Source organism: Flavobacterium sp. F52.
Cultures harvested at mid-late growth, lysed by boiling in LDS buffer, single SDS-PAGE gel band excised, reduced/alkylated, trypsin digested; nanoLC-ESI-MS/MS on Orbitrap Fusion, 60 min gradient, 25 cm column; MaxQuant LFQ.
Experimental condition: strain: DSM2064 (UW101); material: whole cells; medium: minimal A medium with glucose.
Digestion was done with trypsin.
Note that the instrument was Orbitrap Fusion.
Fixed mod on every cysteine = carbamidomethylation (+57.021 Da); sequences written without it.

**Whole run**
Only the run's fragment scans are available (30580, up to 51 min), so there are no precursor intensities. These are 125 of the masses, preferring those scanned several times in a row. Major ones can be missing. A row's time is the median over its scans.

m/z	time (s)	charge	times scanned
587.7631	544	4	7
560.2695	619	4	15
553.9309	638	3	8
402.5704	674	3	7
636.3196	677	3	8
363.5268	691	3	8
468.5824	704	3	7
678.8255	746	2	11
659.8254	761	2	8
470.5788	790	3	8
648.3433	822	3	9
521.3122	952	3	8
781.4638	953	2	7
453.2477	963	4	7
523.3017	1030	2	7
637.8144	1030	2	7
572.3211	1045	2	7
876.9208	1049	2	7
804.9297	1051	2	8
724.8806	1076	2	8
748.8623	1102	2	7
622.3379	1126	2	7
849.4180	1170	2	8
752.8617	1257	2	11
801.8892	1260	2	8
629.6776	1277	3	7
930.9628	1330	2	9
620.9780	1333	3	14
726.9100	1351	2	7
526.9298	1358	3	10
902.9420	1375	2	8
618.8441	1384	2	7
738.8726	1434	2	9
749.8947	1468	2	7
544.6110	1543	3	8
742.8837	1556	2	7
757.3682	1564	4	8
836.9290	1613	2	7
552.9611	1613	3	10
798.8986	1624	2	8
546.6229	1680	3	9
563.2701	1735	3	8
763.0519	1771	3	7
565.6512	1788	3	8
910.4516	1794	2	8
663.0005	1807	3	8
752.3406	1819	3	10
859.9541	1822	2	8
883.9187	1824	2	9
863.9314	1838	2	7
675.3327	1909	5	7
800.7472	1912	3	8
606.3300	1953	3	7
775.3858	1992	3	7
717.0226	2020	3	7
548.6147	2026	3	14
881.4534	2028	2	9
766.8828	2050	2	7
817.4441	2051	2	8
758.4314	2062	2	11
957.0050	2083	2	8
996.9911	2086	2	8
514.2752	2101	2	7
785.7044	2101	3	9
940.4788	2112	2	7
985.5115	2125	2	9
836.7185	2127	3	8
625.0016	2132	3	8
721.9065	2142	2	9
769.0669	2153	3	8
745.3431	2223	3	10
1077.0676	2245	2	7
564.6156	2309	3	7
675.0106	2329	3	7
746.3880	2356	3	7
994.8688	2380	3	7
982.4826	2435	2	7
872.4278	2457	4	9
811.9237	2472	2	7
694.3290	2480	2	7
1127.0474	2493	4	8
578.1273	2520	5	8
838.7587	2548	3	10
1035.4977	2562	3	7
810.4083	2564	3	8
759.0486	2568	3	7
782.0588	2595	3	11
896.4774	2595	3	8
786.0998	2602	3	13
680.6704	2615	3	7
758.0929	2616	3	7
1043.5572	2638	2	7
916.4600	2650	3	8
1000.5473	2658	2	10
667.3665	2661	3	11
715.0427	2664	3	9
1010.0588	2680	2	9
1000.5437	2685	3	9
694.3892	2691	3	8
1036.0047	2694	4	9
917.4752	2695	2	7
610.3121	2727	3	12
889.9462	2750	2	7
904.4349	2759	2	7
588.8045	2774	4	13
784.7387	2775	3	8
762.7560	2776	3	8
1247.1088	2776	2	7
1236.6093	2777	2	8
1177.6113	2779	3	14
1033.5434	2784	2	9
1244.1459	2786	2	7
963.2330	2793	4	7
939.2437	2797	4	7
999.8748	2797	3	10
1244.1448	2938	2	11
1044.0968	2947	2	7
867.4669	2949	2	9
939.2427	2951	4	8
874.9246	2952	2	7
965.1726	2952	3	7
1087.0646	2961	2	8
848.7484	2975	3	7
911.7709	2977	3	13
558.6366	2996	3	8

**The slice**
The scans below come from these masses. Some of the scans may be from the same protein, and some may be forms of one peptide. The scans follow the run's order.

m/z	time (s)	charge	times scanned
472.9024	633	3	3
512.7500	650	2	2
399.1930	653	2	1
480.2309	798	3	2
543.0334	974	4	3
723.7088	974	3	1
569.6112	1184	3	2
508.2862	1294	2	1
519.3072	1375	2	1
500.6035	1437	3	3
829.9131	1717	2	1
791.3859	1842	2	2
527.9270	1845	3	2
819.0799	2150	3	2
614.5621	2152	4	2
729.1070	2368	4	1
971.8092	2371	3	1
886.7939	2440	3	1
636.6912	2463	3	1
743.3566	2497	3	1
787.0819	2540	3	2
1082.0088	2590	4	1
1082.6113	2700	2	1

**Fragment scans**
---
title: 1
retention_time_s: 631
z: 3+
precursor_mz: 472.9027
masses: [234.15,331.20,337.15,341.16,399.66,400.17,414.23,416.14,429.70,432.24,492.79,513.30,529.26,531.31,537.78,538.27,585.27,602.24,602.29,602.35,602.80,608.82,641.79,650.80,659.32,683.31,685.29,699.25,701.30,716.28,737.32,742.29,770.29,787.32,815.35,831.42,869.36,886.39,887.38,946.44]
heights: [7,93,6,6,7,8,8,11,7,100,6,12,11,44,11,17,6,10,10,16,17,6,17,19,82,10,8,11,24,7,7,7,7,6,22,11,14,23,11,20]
Putative peptide: VNEKDDNAVTPSK
Probability: 99%
Next best: -
Explained peaks: 234.15 -> y2 | 331.20 -> y3 | 399.66 -> b7-17^2 | 414.23 -> y4-18 | 416.14 -> internal DDNA | 432.24 -> y4 | 513.30 -> y5-18 | 529.26 -> y10-17^2 | 531.31 -> y5 | 537.78 -> y10^2 | 602.29 -> y11^2 | 602.35 -> y6 | 650.80 -> y12-17^2 | 659.32 -> y12^2 | 701.30 -> b6 | 815.35 -> b7 | 831.42 -> y8 | 869.36 -> b8-17 | 886.39 -> b8 | 946.44 -> y9

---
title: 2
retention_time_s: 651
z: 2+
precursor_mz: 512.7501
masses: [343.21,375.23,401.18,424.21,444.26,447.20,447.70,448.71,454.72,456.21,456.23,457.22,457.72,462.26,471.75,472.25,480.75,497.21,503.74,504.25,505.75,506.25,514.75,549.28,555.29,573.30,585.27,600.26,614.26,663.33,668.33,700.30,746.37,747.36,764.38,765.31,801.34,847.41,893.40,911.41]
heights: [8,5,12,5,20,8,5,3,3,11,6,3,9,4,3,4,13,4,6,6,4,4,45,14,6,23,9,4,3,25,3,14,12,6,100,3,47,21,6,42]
Putative peptide: IM[Oxidation]TNSSVEK
Probability: 99%
Next best: -
Explained peaks: 375.23 -> y3 | 447.20 -> y8-18^2 | 447.70 -> y8-17^2 | 456.21 -> y8^2 | 462.26 -> y4 | 480.75 -> precursor-64^2 | 503.74 -> precursor-18^2 | 504.25 -> precursor-17^2 | 549.28 -> y5 | 663.33 -> y6 | 746.37 -> y7-18 | 747.36 -> y7-17 | 764.38 -> y7 | 847.41 -> y8-64 | 893.40 -> y8-18 | 911.41 -> y8

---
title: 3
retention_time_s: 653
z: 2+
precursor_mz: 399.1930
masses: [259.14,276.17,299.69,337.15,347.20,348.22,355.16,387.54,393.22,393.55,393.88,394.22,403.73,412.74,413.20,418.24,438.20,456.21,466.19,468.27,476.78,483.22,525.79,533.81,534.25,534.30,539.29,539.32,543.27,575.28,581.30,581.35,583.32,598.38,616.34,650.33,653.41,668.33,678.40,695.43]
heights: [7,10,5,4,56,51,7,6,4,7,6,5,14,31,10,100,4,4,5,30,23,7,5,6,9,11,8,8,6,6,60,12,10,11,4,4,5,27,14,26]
Putative peptide: ESYAATR
Probability: 99%
Next best: -
Explained peaks: 259.14 -> y2-17 | 276.17 -> y2 | 347.20 -> y3 | 418.24 -> y4 | 581.30 -> y5 | 668.33 -> y6

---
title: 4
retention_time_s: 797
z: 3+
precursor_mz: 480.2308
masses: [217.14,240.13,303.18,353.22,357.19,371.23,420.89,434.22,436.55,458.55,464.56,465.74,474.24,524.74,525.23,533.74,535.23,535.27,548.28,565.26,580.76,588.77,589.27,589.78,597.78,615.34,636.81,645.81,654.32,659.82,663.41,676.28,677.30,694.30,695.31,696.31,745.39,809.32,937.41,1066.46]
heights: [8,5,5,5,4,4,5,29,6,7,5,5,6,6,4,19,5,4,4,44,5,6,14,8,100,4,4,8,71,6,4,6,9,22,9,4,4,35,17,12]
Putative peptide: MLKEKDEMMQR
Probability: 99%
Next best: -
Explained peaks: 217.14 -> a2 | 303.18 -> y2 | 434.22 -> y3 | 524.74 -> y8-18^2 | 525.23 -> y8-17^2 | 533.74 -> y8^2 | 565.26 -> y4 | 588.77 -> y9-18^2 | 589.27 -> y9-17^2 | 597.78 -> y9^2 | 645.81 -> y10-17^2 | 654.32 -> y10^2 | 676.28 -> y5-18 | 694.30 -> y5 | 745.39 -> b6 | 809.32 -> y6 | 937.41 -> y7 | 1066.46 -> y8

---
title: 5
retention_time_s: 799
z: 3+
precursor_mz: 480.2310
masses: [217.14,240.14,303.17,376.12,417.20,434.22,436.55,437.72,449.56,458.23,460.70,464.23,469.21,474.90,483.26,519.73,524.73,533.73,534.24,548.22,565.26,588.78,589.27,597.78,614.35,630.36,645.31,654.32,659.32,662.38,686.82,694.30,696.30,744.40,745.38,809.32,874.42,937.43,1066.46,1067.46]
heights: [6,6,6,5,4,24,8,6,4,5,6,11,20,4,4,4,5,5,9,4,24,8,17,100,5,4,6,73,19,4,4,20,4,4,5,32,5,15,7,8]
The same precursor as scan 4 and at about the same time. The peaks in common include that scan's y4, y5, y6, y7, y8, y8^2, y9^2 and y10^2.
Putative peptide: MLKEKDEMMQR
Probability: 99%
Next best: -
Explained peaks: 303.17 -> y2 | 376.12 -> internal DEM | 417.20 -> y3-17 | 434.22 -> y3 | 436.55 -> y10^3 | 437.72 -> b7^2 | 460.70 -> y7-17^2 | 469.21 -> y7^2 | 524.73 -> y8-18^2 | 533.73 -> y8^2 | 548.22 -> y4-17 | 565.26 -> y4 | 588.78 -> y9-18^2 | 589.27 -> y9-17^2 | 597.78 -> y9^2 | 630.36 -> b5 | 645.31 -> y10-18^2 | 654.32 -> y10^2 | 694.30 -> y5 | 745.38 -> b6 | 809.32 -> y6 | 874.42 -> b7 | 937.43 -> y7 | 1066.46 -> y8 | 1067.46 -> y8 isotope

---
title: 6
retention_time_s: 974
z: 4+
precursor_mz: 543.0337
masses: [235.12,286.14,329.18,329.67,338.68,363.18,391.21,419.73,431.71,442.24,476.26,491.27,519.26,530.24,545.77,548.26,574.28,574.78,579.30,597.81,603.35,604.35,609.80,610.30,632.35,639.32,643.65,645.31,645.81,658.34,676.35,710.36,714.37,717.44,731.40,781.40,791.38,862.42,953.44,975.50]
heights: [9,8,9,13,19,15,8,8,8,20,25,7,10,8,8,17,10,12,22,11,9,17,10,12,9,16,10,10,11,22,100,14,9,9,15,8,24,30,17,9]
Putative peptide: IKPHQIYAAGDLADPHGTHK
Probability: 99%
Next best: -
Source protein: Glucosamine-6-phosphate deaminase (NU08_3673, A0A444VV10, Flavobacterium anhuiense)
Explained peaks: 235.12 -> internal PH | 286.14 -> internal GDL | 329.67 -> y6-18^2 | 338.68 -> y6^2 | 363.18 -> internal PHQ | 431.71 -> y8^2 | 442.24 -> y4 | 476.26 -> internal PHQI | 491.27 -> internal KPHQ | 530.24 -> internal PHGTH | 545.77 -> y10^2 | 574.28 -> y11^2 | 574.78 -> y11^2 isotope | 579.30 -> y5 | 597.81 -> b11^2 | 604.35 -> b5 | 609.80 -> y12^2 | 610.30 -> y12^2 isotope | 639.32 -> internal PHQIY | 645.31 -> y13^2 | 645.81 -> y13^2 isotope | 658.34 -> y6-18 | 676.35 -> y6 | 710.36 -> internal PHQIYA | 717.44 -> b6 | 791.38 -> y7 | 862.42 -> y8 | 975.50 -> y9

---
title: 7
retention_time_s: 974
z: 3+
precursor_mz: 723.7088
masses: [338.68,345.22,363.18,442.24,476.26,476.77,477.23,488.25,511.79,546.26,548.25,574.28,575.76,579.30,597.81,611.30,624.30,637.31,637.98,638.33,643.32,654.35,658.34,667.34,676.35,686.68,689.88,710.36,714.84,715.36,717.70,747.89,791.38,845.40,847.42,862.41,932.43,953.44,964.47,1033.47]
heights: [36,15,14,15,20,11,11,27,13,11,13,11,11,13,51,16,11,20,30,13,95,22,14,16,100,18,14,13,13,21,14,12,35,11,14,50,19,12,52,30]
Same neutral mass as scan 6, in a different charge state and at about the same time. Shared peaks include that scan's b11^2, y4, y5, y6, y6^2, y7, y8 and y11^2.
Putative peptide: IKPHQIYAAGDLADPHGTHK
Probability: 90%
Next best: -
Source protein: Glucosamine-6-phosphate deaminase (NU08_3673, A0A444VV10, Flavobacterium anhuiense)
Explained peaks: 338.68 -> y6^2 | 442.24 -> y4 | 476.26 -> internal PHQI | 488.25 -> y9^2 | 511.79 -> b9^2 | 574.28 -> y11^2 | 579.30 -> y5 | 597.81 -> b11^2 | 643.32 -> y18^3 | 654.35 -> b12^2 | 658.34 -> y6-18 | 676.35 -> y6 | 689.88 -> b13^2 | 710.36 -> internal PHQIYA | 717.70 -> precursor-18^3 | 791.38 -> y7 | 847.42 -> y16^2 | 862.41 -> y8 | 964.47 -> y18^2

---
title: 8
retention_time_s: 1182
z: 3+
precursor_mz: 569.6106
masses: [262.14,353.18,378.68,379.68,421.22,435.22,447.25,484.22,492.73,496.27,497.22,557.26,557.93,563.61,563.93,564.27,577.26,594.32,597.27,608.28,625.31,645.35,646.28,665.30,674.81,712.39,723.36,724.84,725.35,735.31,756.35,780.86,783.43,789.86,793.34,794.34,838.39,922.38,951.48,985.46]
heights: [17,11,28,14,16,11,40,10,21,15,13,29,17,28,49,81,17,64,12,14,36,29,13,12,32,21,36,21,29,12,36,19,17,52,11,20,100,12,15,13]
Putative peptide: KMVHEMIDEFGKDK
Probability: 99%
Next best: -
Source protein: Uroporphyrinogen decarboxylase (hemE, A0AAC9D139, Flavobacterium anhuiense)
Explained peaks: 262.14 -> y2 | 353.18 -> y6-18^2 | 378.68 -> b6^2 | 435.22 -> b7^2 | 447.25 -> y4 | 484.22 -> b8-17^2 | 492.73 -> b8^2 | 496.27 -> b4 | 497.22 -> internal MVHE | 557.26 -> b9^2 | 563.61 -> precursor-18^3 | 563.93 -> precursor-17^3 | 564.27 -> precursor-17^3 isotope | 594.32 -> y5 | 597.27 -> y10-18^2 | 608.28 -> b5-17 | 625.31 -> b5 | 674.81 -> y11^2 | 723.36 -> y6 | 756.35 -> b6 | 780.86 -> b13^2 | 789.86 -> y13^2 | 838.39 -> y7 | 951.48 -> y8

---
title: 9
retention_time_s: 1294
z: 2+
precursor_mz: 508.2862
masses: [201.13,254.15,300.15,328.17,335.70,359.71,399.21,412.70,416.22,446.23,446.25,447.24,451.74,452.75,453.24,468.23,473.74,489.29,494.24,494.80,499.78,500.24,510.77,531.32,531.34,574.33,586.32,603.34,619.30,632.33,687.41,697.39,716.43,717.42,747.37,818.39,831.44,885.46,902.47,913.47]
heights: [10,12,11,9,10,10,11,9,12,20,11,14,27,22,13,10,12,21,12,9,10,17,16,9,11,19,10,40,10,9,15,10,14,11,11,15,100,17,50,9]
Putative peptide: LADLNWKR
Probability: 98%
Next best: -
Source protein: UPF0246 protein BB050_02662 (BB050_02662, A0AAC9D3F4, Flavobacterium anhuiense)
Explained peaks: 300.15 -> b3 | 416.22 -> y6^2 | 451.74 -> y7^2 | 489.29 -> y3 | 603.34 -> y4 | 831.44 -> y6 | 885.46 -> y7-17 | 902.47 -> y7

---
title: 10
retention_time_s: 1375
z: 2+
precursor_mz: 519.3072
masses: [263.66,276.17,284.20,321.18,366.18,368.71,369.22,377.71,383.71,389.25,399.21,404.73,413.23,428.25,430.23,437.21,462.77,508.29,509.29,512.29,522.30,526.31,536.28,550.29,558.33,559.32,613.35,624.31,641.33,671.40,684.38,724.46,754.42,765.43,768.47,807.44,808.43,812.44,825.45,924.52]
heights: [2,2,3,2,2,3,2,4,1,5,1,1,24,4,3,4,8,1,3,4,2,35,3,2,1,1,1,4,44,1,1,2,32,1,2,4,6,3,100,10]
Putative peptide: LVALDHITR
Probability: 99%
Next best: -
Source protein: Glucosamine-6-phosphate deaminase (NU08_3673, A0A444VV10, Flavobacterium anhuiense)
Explained peaks: 263.66 -> y4^2 | 276.17 -> y2 | 284.20 -> b3 | 321.18 -> y5^2 | 366.18 -> internal LDH | 368.71 -> y6-18^2 | 377.71 -> y6^2 | 389.25 -> y3 | 404.73 -> y7-17^2 | 413.23 -> y7^2 | 437.21 -> internal ALDH | 462.77 -> y8^2 | 508.29 -> y4-18 | 509.29 -> y4-17 | 526.31 -> y4 | 624.31 -> y5-17 | 641.33 -> y5 | 754.42 -> y6 | 807.44 -> y7-18 | 808.43 -> y7-17 | 825.45 -> y7 | 924.52 -> y8

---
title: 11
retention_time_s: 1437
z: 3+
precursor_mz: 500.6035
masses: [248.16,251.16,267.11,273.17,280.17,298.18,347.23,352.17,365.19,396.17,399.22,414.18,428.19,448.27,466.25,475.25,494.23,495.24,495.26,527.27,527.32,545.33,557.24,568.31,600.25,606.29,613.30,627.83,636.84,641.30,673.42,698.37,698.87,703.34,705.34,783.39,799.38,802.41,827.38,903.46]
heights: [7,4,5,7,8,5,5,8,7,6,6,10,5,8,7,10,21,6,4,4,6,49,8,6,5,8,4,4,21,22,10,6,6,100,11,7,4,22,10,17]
Putative peptide: NLHEFWKPTVTK
Probability: 99%
Next best: -
Source protein: UPF0246 protein BB050_02662 (BB050_02662, A0AAC9D3F4, Flavobacterium anhuiense)
Explained peaks: 248.16 -> y2 | 273.17 -> y5^2 | 280.17 -> internal PTV-18 | 298.18 -> internal PTV | 347.23 -> y3 | 365.19 -> b3 | 396.17 -> internal HEF-18 | 399.22 -> internal PTVT | 414.18 -> internal HEF | 448.27 -> y4 | 494.23 -> b4 | 527.32 -> y5-18 | 545.33 -> y5 | 568.31 -> y9^2 | 600.25 -> internal HEFW | 613.30 -> a5 | 627.83 -> y10-18^2 | 636.84 -> y10^2 | 641.30 -> b5 | 673.42 -> y6 | 799.38 -> a6 | 827.38 -> b6

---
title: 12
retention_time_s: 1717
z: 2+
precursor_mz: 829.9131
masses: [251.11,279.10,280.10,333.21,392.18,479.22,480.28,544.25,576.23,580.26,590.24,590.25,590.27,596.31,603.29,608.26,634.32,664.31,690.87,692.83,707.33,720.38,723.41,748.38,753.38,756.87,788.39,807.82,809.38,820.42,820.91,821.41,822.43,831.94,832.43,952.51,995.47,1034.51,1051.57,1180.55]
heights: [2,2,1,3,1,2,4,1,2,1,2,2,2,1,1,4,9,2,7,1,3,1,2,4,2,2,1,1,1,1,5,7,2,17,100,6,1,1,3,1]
Putative peptide: YDISEVTQKDFVSK
Probability: 99%
Next best: -
Explained peaks: 251.11 -> a2 | 279.10 -> b2 | 333.21 -> y3 | 392.18 -> b3 | 479.22 -> b4 | 480.28 -> y4 | 580.26 -> a5 | 590.24 -> b5-18 | 590.27 -> b10^2 | 608.26 -> b5 | 634.32 -> y11^2 | 690.87 -> y12^2 | 707.33 -> b6 | 723.41 -> y6 | 748.38 -> y13^2 | 756.87 -> b13^2 | 820.91 -> precursor-18^2 | 821.41 -> precursor-17^2 | 952.51 -> y8 | 1051.57 -> y9

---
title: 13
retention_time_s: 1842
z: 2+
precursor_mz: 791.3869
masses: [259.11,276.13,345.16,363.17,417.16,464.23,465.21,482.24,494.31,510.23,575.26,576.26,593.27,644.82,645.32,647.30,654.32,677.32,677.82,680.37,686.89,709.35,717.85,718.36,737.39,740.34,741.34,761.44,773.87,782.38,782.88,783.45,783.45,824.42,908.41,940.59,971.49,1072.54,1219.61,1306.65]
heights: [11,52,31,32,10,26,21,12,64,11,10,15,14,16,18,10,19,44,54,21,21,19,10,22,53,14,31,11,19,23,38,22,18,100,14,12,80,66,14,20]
Putative peptide: FQSFTFSGGEPHIK
Probability: 99%
Next best: -
Source protein: Ribose-phosphate pyrophosphokinase (NU08_1741, A0A444W0T2, Flavobacterium anhuiense)
Explained peaks: 259.11 -> b2-17 | 276.13 -> b2 | 345.16 -> b3-18 | 363.17 -> b3 | 482.24 -> a4 | 494.31 -> y4 | 510.23 -> b4 | 593.27 -> b5-18 | 644.82 -> y12-18^2 | 645.32 -> y12-17^2 | 680.37 -> y6 | 709.35 -> y13-17^2 | 717.85 -> y13^2 | 737.39 -> y7 | 740.34 -> b6-18 | 782.38 -> precursor-18^2 | 782.88 -> precursor-17^2 | 824.42 -> y8 | 971.49 -> y9 | 1072.54 -> y10 | 1219.61 -> y11 | 1306.65 -> y12

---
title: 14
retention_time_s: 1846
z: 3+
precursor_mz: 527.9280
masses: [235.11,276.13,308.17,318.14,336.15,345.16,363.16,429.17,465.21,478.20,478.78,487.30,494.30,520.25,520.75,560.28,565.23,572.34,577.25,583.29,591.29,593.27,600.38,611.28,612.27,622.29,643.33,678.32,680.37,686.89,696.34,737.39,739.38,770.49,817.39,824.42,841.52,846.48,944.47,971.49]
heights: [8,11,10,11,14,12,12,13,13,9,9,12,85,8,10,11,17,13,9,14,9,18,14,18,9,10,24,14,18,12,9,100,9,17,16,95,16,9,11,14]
Same neutral mass as scan 13, in a different charge state and at about the same time. The peaks in common include that scan's b2, b3, y4, y6, y7, y8 and y9.
Putative peptide: FQSFTFSGGEPHIK
Probability: 99%
Next best: -
Source protein: Ribose-phosphate pyrophosphokinase (NU08_1741, A0A444W0T2, Flavobacterium anhuiense)
Explained peaks: 235.11 -> internal SF | 276.13 -> b2 | 318.14 -> internal SFT-18 | 336.15 -> internal SFT | 345.16 -> b3-18 | 363.16 -> b3 | 494.30 -> y4 | 583.29 -> a5 | 593.27 -> b5-18 | 611.28 -> b5 | 680.37 -> y6 | 737.39 -> y7 | 824.42 -> y8 | 971.49 -> y9

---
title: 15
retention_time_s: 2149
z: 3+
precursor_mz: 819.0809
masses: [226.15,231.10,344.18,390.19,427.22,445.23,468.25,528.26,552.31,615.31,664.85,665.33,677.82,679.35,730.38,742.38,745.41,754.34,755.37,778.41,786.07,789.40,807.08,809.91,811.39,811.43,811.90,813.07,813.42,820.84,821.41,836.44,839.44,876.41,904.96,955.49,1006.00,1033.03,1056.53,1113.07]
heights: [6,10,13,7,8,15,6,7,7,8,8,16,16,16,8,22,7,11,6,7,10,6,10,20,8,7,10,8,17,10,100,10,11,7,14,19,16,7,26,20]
Putative peptide: TELTTTMTEKESVMKDLQELK
Probability: 90%
Next best: -
Explained peaks: 231.10 -> b2 | 344.18 -> b3 | 427.22 -> b4-18 | 445.23 -> b4 | 528.26 -> b5-18 | 552.31 -> y9^2 | 745.41 -> y6 | 813.07 -> precursor-18^3 | 813.42 -> precursor-17^3 | 839.44 -> y14^2 | 904.96 -> y15^2 | 955.49 -> y16^2 | 1006.00 -> y17^2 | 1056.53 -> y18^2 | 1113.07 -> y19^2

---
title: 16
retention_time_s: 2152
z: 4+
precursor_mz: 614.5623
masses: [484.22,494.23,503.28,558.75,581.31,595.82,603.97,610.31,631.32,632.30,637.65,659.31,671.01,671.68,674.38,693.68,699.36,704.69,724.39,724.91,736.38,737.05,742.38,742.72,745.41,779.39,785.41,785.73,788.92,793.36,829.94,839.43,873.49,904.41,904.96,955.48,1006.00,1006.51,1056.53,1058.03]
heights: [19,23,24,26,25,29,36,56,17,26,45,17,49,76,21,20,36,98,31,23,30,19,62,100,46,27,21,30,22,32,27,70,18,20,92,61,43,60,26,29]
Same neutral mass as scan 15, in a different charge state and at about the same time. The peaks in common include that scan's y6, y14^2, y15^2, y16^2, y17^2 and y18^2.
Putative peptide: TELTTTMTEKESVMKDLQELK
Probability: 99%
Next best: -
Explained peaks: 595.82 -> y10^2 | 610.31 -> precursor-17^4 | 671.01 -> y17^3 | 704.69 -> y18^3 | 724.39 -> y12^2 | 742.38 -> y19^3 | 742.72 -> y19^3 isotope | 745.41 -> y6 | 785.41 -> y20^3 | 788.92 -> y13^2 | 839.43 -> y14^2 | 873.49 -> y7 | 904.41 -> b16-18^2 | 904.96 -> y15^2 | 955.48 -> y16^2 | 1006.00 -> y17^2 | 1006.51 -> y17^2 isotope | 1056.53 -> y18^2

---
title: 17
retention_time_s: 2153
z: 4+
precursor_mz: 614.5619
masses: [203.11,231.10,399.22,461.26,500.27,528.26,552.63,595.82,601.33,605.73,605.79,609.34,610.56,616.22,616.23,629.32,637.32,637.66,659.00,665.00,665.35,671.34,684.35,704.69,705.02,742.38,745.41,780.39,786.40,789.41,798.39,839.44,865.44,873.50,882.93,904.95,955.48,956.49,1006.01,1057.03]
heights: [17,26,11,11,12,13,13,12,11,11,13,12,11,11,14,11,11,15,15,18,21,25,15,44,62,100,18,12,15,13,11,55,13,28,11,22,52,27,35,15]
Same precursor as scan 16 and at about the same time. The peaks in common include that scan's y7, y10^2, y14^2, y15^2, y16^2, y17^2, y18^3 and y19^3.
Putative peptide: TELTTTMTEKESVMKDLQELK
Probability: 90%
Next best: -
Explained peaks: 500.27 -> y4-17 | 528.26 -> b5-18 | 595.82 -> y10^2 | 629.32 -> b6-18 | 637.32 -> y16^3 | 637.66 -> y16^3 isotope | 704.69 -> y18^3 | 705.02 -> y18^3 isotope | 742.38 -> y19^3 | 745.41 -> y6 | 780.39 -> y13-17^2 | 839.44 -> y14^2 | 873.50 -> y7 | 904.95 -> y15^2 | 955.48 -> y16^2 | 1006.01 -> y17^2

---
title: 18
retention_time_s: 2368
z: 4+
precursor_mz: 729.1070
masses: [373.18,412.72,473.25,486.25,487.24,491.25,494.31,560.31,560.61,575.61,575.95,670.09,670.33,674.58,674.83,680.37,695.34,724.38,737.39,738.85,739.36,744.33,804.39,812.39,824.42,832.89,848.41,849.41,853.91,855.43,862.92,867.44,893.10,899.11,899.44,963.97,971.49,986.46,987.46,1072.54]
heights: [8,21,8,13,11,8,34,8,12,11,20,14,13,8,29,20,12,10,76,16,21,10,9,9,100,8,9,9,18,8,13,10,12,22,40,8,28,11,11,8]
Relative to scan 14, this peptide measures about 1331.64 Da heavier. Shared peaks include that scan's y4, y6, y7, y8 and y9.
Putative peptide: FAPFQNQEEIKFQSFTFSGGEPHIK
Probability: 90%
Next best: -
Source protein: Ribose-phosphate pyrophosphokinase (NU08_1741, A0A444W0T2, Flavobacterium anhuiense)
Explained peaks: 412.72 -> y8^2 | 486.25 -> y9^2 | 494.31 -> y4 | 674.58 -> y23^4 | 680.37 -> y6 | 737.39 -> y7 | 744.33 -> internal PFQNQE | 804.39 -> b13^2 | 824.42 -> y8 | 855.43 -> y15^2 | 899.11 -> y23^3 | 899.44 -> y23^3 isotope | 971.49 -> y9 | 1072.54 -> y10

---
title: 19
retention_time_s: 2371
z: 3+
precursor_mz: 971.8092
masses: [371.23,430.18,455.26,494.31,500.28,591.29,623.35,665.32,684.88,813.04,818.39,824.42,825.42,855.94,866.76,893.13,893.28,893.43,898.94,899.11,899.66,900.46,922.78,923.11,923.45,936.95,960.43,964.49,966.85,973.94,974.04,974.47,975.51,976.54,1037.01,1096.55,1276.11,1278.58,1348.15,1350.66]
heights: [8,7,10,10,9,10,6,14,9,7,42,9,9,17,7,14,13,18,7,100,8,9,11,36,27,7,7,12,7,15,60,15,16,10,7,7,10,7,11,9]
The same neutral mass as scan 18, at another charge and at about the same time. Recurring here: that scan's y4, y8 and y23^3.
Putative peptide: FAPFQNQEEIKFQSFTFSGGEPHIK
Probability: 60%
Next best: -
Source protein: Ribose-phosphate pyrophosphokinase (NU08_1741, A0A444W0T2, Flavobacterium anhuiense), if the peptide is right
Explained peaks: 494.31 -> y4 | 591.29 -> b5 | 623.35 -> y5 | 824.42 -> y8 | 825.42 -> y8 isotope | 866.76 -> y22^3 | 899.11 -> y23^3 | 922.78 -> y24^3 | 1348.15 -> y23^2

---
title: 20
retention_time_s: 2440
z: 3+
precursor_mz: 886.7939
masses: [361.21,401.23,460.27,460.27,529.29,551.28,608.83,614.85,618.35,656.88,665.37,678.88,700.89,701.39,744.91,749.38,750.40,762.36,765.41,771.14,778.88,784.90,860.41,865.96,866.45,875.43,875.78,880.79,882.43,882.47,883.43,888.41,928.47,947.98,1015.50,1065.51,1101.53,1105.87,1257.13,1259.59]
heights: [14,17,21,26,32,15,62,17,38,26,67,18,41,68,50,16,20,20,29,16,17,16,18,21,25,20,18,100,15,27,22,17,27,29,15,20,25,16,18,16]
Putative peptide: ELKKDELFVNLASNEYFSAVDVK
Probability: 90%
Next best: -
Source protein: UPF0246 protein BB050_02662 (BB050_02662, A0AAC9D3F4, Flavobacterium anhuiense)
Explained peaks: 361.21 -> y3 | 460.27 -> y4 | 608.83 -> b10^2 | 618.35 -> y6 | 665.37 -> b11^2 | 700.89 -> b12^2 | 701.39 -> b12^2 isotope | 765.41 -> y7 | 778.88 -> y14^2 | 865.96 -> b15^2 | 880.79 -> precursor-18^3 | 928.47 -> y8

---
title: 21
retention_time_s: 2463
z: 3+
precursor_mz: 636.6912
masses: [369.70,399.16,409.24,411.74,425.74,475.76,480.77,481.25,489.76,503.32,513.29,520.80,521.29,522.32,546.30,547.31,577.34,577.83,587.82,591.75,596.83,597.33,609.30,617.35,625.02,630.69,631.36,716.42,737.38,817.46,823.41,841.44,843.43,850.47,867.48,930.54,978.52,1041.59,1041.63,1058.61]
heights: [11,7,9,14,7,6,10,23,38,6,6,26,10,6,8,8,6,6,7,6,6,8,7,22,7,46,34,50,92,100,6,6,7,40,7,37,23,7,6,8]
Putative peptide: KPIGPEDIQLTVDLIEK
Probability: 90%
Next best: -
Source protein: Glucosamine-6-phosphate deaminase (NU08_3673, A0A444VV10, Flavobacterium anhuiense)
Explained peaks: 409.24 -> y7^2 | 425.74 -> b8^2 | 480.77 -> b9-18^2 | 481.25 -> b9-17^2 | 489.76 -> b9^2 | 520.80 -> y9-18^2 | 521.29 -> y9-17^2 | 546.30 -> b10^2 | 577.34 -> y10-18^2 | 577.83 -> y10-17^2 | 587.82 -> b11-18^2 | 596.83 -> b11^2 | 617.35 -> y5 | 630.69 -> precursor-18^3 | 716.42 -> y6 | 737.38 -> b7 | 817.46 -> y7 | 850.47 -> b8 | 930.54 -> y8 | 978.52 -> b9 | 1041.59 -> y9-17 | 1058.61 -> y9

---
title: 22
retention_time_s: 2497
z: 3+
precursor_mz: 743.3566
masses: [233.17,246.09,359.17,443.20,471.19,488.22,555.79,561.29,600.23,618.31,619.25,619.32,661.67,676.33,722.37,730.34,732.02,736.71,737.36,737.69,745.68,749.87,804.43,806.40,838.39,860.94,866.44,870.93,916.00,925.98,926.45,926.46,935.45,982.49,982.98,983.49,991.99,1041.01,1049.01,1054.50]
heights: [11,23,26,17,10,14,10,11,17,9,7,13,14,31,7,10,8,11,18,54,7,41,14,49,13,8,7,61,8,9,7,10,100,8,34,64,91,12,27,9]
Putative peptide: MNLEELFNQYKEQSIEGR
Probability: 99%
Next best: -
Explained peaks: 246.09 -> b2 | 359.17 -> b3 | 471.19 -> b4-17 | 488.22 -> b4 | 561.29 -> y5 | 600.23 -> b5-17 | 661.67 -> y16^3 | 676.33 -> y11^2 | 730.34 -> b6 | 737.36 -> precursor-18^3 | 737.69 -> precursor-17^3 | 749.87 -> y12^2 | 806.40 -> y13^2 | 870.93 -> y14^2 | 926.45 -> y15-18^2 | 935.45 -> y15^2 | 982.98 -> y16-18^2 | 983.49 -> y16-17^2 | 991.99 -> y16^2 | 1049.01 -> y17^2

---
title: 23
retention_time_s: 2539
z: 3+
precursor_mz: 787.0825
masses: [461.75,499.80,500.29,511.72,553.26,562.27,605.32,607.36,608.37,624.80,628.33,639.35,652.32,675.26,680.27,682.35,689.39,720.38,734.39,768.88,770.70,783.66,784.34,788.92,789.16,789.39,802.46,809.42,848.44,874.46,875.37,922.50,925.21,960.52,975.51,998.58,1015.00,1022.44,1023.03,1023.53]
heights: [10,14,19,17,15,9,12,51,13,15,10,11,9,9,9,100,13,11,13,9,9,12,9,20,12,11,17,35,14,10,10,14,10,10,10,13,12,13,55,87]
Putative peptide: no confident match

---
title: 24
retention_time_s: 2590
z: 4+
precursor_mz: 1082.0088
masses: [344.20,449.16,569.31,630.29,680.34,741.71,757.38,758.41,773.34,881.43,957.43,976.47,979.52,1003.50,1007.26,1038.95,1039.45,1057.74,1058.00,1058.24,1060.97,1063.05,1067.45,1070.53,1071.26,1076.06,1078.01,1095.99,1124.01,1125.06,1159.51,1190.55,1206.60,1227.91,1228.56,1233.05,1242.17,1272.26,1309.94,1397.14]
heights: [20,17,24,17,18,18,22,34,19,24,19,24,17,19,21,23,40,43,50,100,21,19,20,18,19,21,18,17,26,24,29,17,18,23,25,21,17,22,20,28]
Putative peptide: VPTTNMITGFEDVKPMVFAGIYPVDTEDYEDLRSSMEK
Probability: 60%
Next best: -
Explained peaks: 757.38 -> b7 | 773.34 -> y20^3 | 881.43 -> b16^2 | 957.43 -> y16^2 | 1038.95 -> y17^2 | 1039.45 -> y17^2 isotope | 1124.01 -> y19^2 | 1125.06 -> b21^2 | 1159.51 -> y20^2 | 1206.60 -> b22^2 | 1227.91 -> y32^3 | 1233.05 -> y21^2

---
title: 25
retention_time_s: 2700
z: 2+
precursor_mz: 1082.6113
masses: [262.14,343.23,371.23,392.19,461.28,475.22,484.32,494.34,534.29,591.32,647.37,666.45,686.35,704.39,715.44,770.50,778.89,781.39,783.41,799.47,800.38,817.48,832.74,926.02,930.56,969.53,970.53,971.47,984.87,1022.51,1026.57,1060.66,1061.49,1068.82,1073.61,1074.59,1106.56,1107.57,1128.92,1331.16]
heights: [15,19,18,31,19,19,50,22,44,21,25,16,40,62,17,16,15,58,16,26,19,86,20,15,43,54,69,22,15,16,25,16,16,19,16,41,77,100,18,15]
Putative peptide: ILSGLYGLLKPLDLMQAYR
Probability: 99%
Next best: -
Source protein: UPF0246 protein BB050_02662 (BB050_02662, A0AAC9D3F4, Flavobacterium anhuiense)
Explained peaks: 343.23 -> a4 | 371.23 -> b4 | 392.19 -> y3-17 | 484.32 -> b5 | 647.37 -> b6 | 704.39 -> b7 | 781.39 -> y6 | 799.47 -> b8-18 | 817.48 -> b8 | 926.02 -> y16^2 | 930.56 -> b9 | 969.53 -> y17^2 | 1073.61 -> precursor-18^2 | 1106.56 -> y9 | 1107.57 -> y9 isotope

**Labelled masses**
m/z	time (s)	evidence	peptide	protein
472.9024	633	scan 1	VNEKDDNAVTPSK	-
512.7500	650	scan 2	IM[Oxidation]TNSSVEK	-
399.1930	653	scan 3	ESYAATR	-
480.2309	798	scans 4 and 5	MLKEKDEMMQR	-
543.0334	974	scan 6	IKPHQIYAAGDLADPHGTHK	Glucosamine-6-phosphate deaminase (A0A444VV10)
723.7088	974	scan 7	IKPHQIYAAGDLADPHGTHK	Glucosamine-6-phosphate deaminase (A0A444VV10)
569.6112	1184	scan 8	KMVHEMIDEFGKDK	hemE
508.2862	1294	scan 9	LADLNWKR	UPF0246 protein BB050_02662 (A0AAC9D3F4)
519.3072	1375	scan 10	LVALDHITR	Glucosamine-6-phosphate deaminase (A0A444VV10)
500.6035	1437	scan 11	NLHEFWKPTVTK	UPF0246 protein BB050_02662 (A0AAC9D3F4)
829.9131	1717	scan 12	YDISEVTQKDFVSK	-
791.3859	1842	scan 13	FQSFTFSGGEPHIK	Ribose-phosphate pyrophosphokinase (A0A444W0T2)
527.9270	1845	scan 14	FQSFTFSGGEPHIK	Ribose-phosphate pyrophosphokinase (A0A444W0T2)
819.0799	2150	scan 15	TELTTTMTEKESVMKDLQELK	-
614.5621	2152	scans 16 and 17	TELTTTMTEKESVMKDLQELK	-
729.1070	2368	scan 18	FAPFQNQEEIKFQSFTFSGGEPHIK	Ribose-phosphate pyrophosphokinase (A0A444W0T2)
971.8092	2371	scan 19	FAPFQNQEEIKFQSFTFSGGEPHIK (uncertain)	Ribose-phosphate pyrophosphokinase (A0A444W0T2), if the peptide is right
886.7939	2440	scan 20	ELKKDELFVNLASNEYFSAVDVK	UPF0246 protein BB050_02662 (A0AAC9D3F4)
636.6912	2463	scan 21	KPIGPEDIQLTVDLIEK	Glucosamine-6-phosphate deaminase (A0A444VV10)
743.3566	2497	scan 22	MNLEELFNQYKEQSIEGR	-
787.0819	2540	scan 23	not assigned	-
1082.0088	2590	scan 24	VPTTNMITGFEDVKPMVFAGIYPVDTEDYEDLRSSMEK (uncertain)	-
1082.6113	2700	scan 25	ILSGLYGLLKPLDLMQAYR	UPF0246 protein BB050_02662 (A0AAC9D3F4)

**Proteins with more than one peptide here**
- Scans 6, 7, 10 and 21: 3 peptides of Glucosamine-6-phosphate deaminase (NU08_3673, A0A444VV10, Flavobacterium anhuiense). These scans cover residues 178-186 and 495-531 of its 642 residues.
- Scans 9, 11, 20 and 25: 4 peptides of UPF0246 protein BB050_02662 (BB050_02662, A0AAC9D3F4, Flavobacterium anhuiense). These scans cover residues 56-63, 110-128, 142-153 and 158-180 of its 252 residues.
- Scans 13, 14 and 18: 2 peptides of Ribose-phosphate pyrophosphokinase (NU08_1741, A0A444W0T2, Flavobacterium anhuiense). These scans cover residues 9-33 of its 277 residues. Scan 19 may belong here too.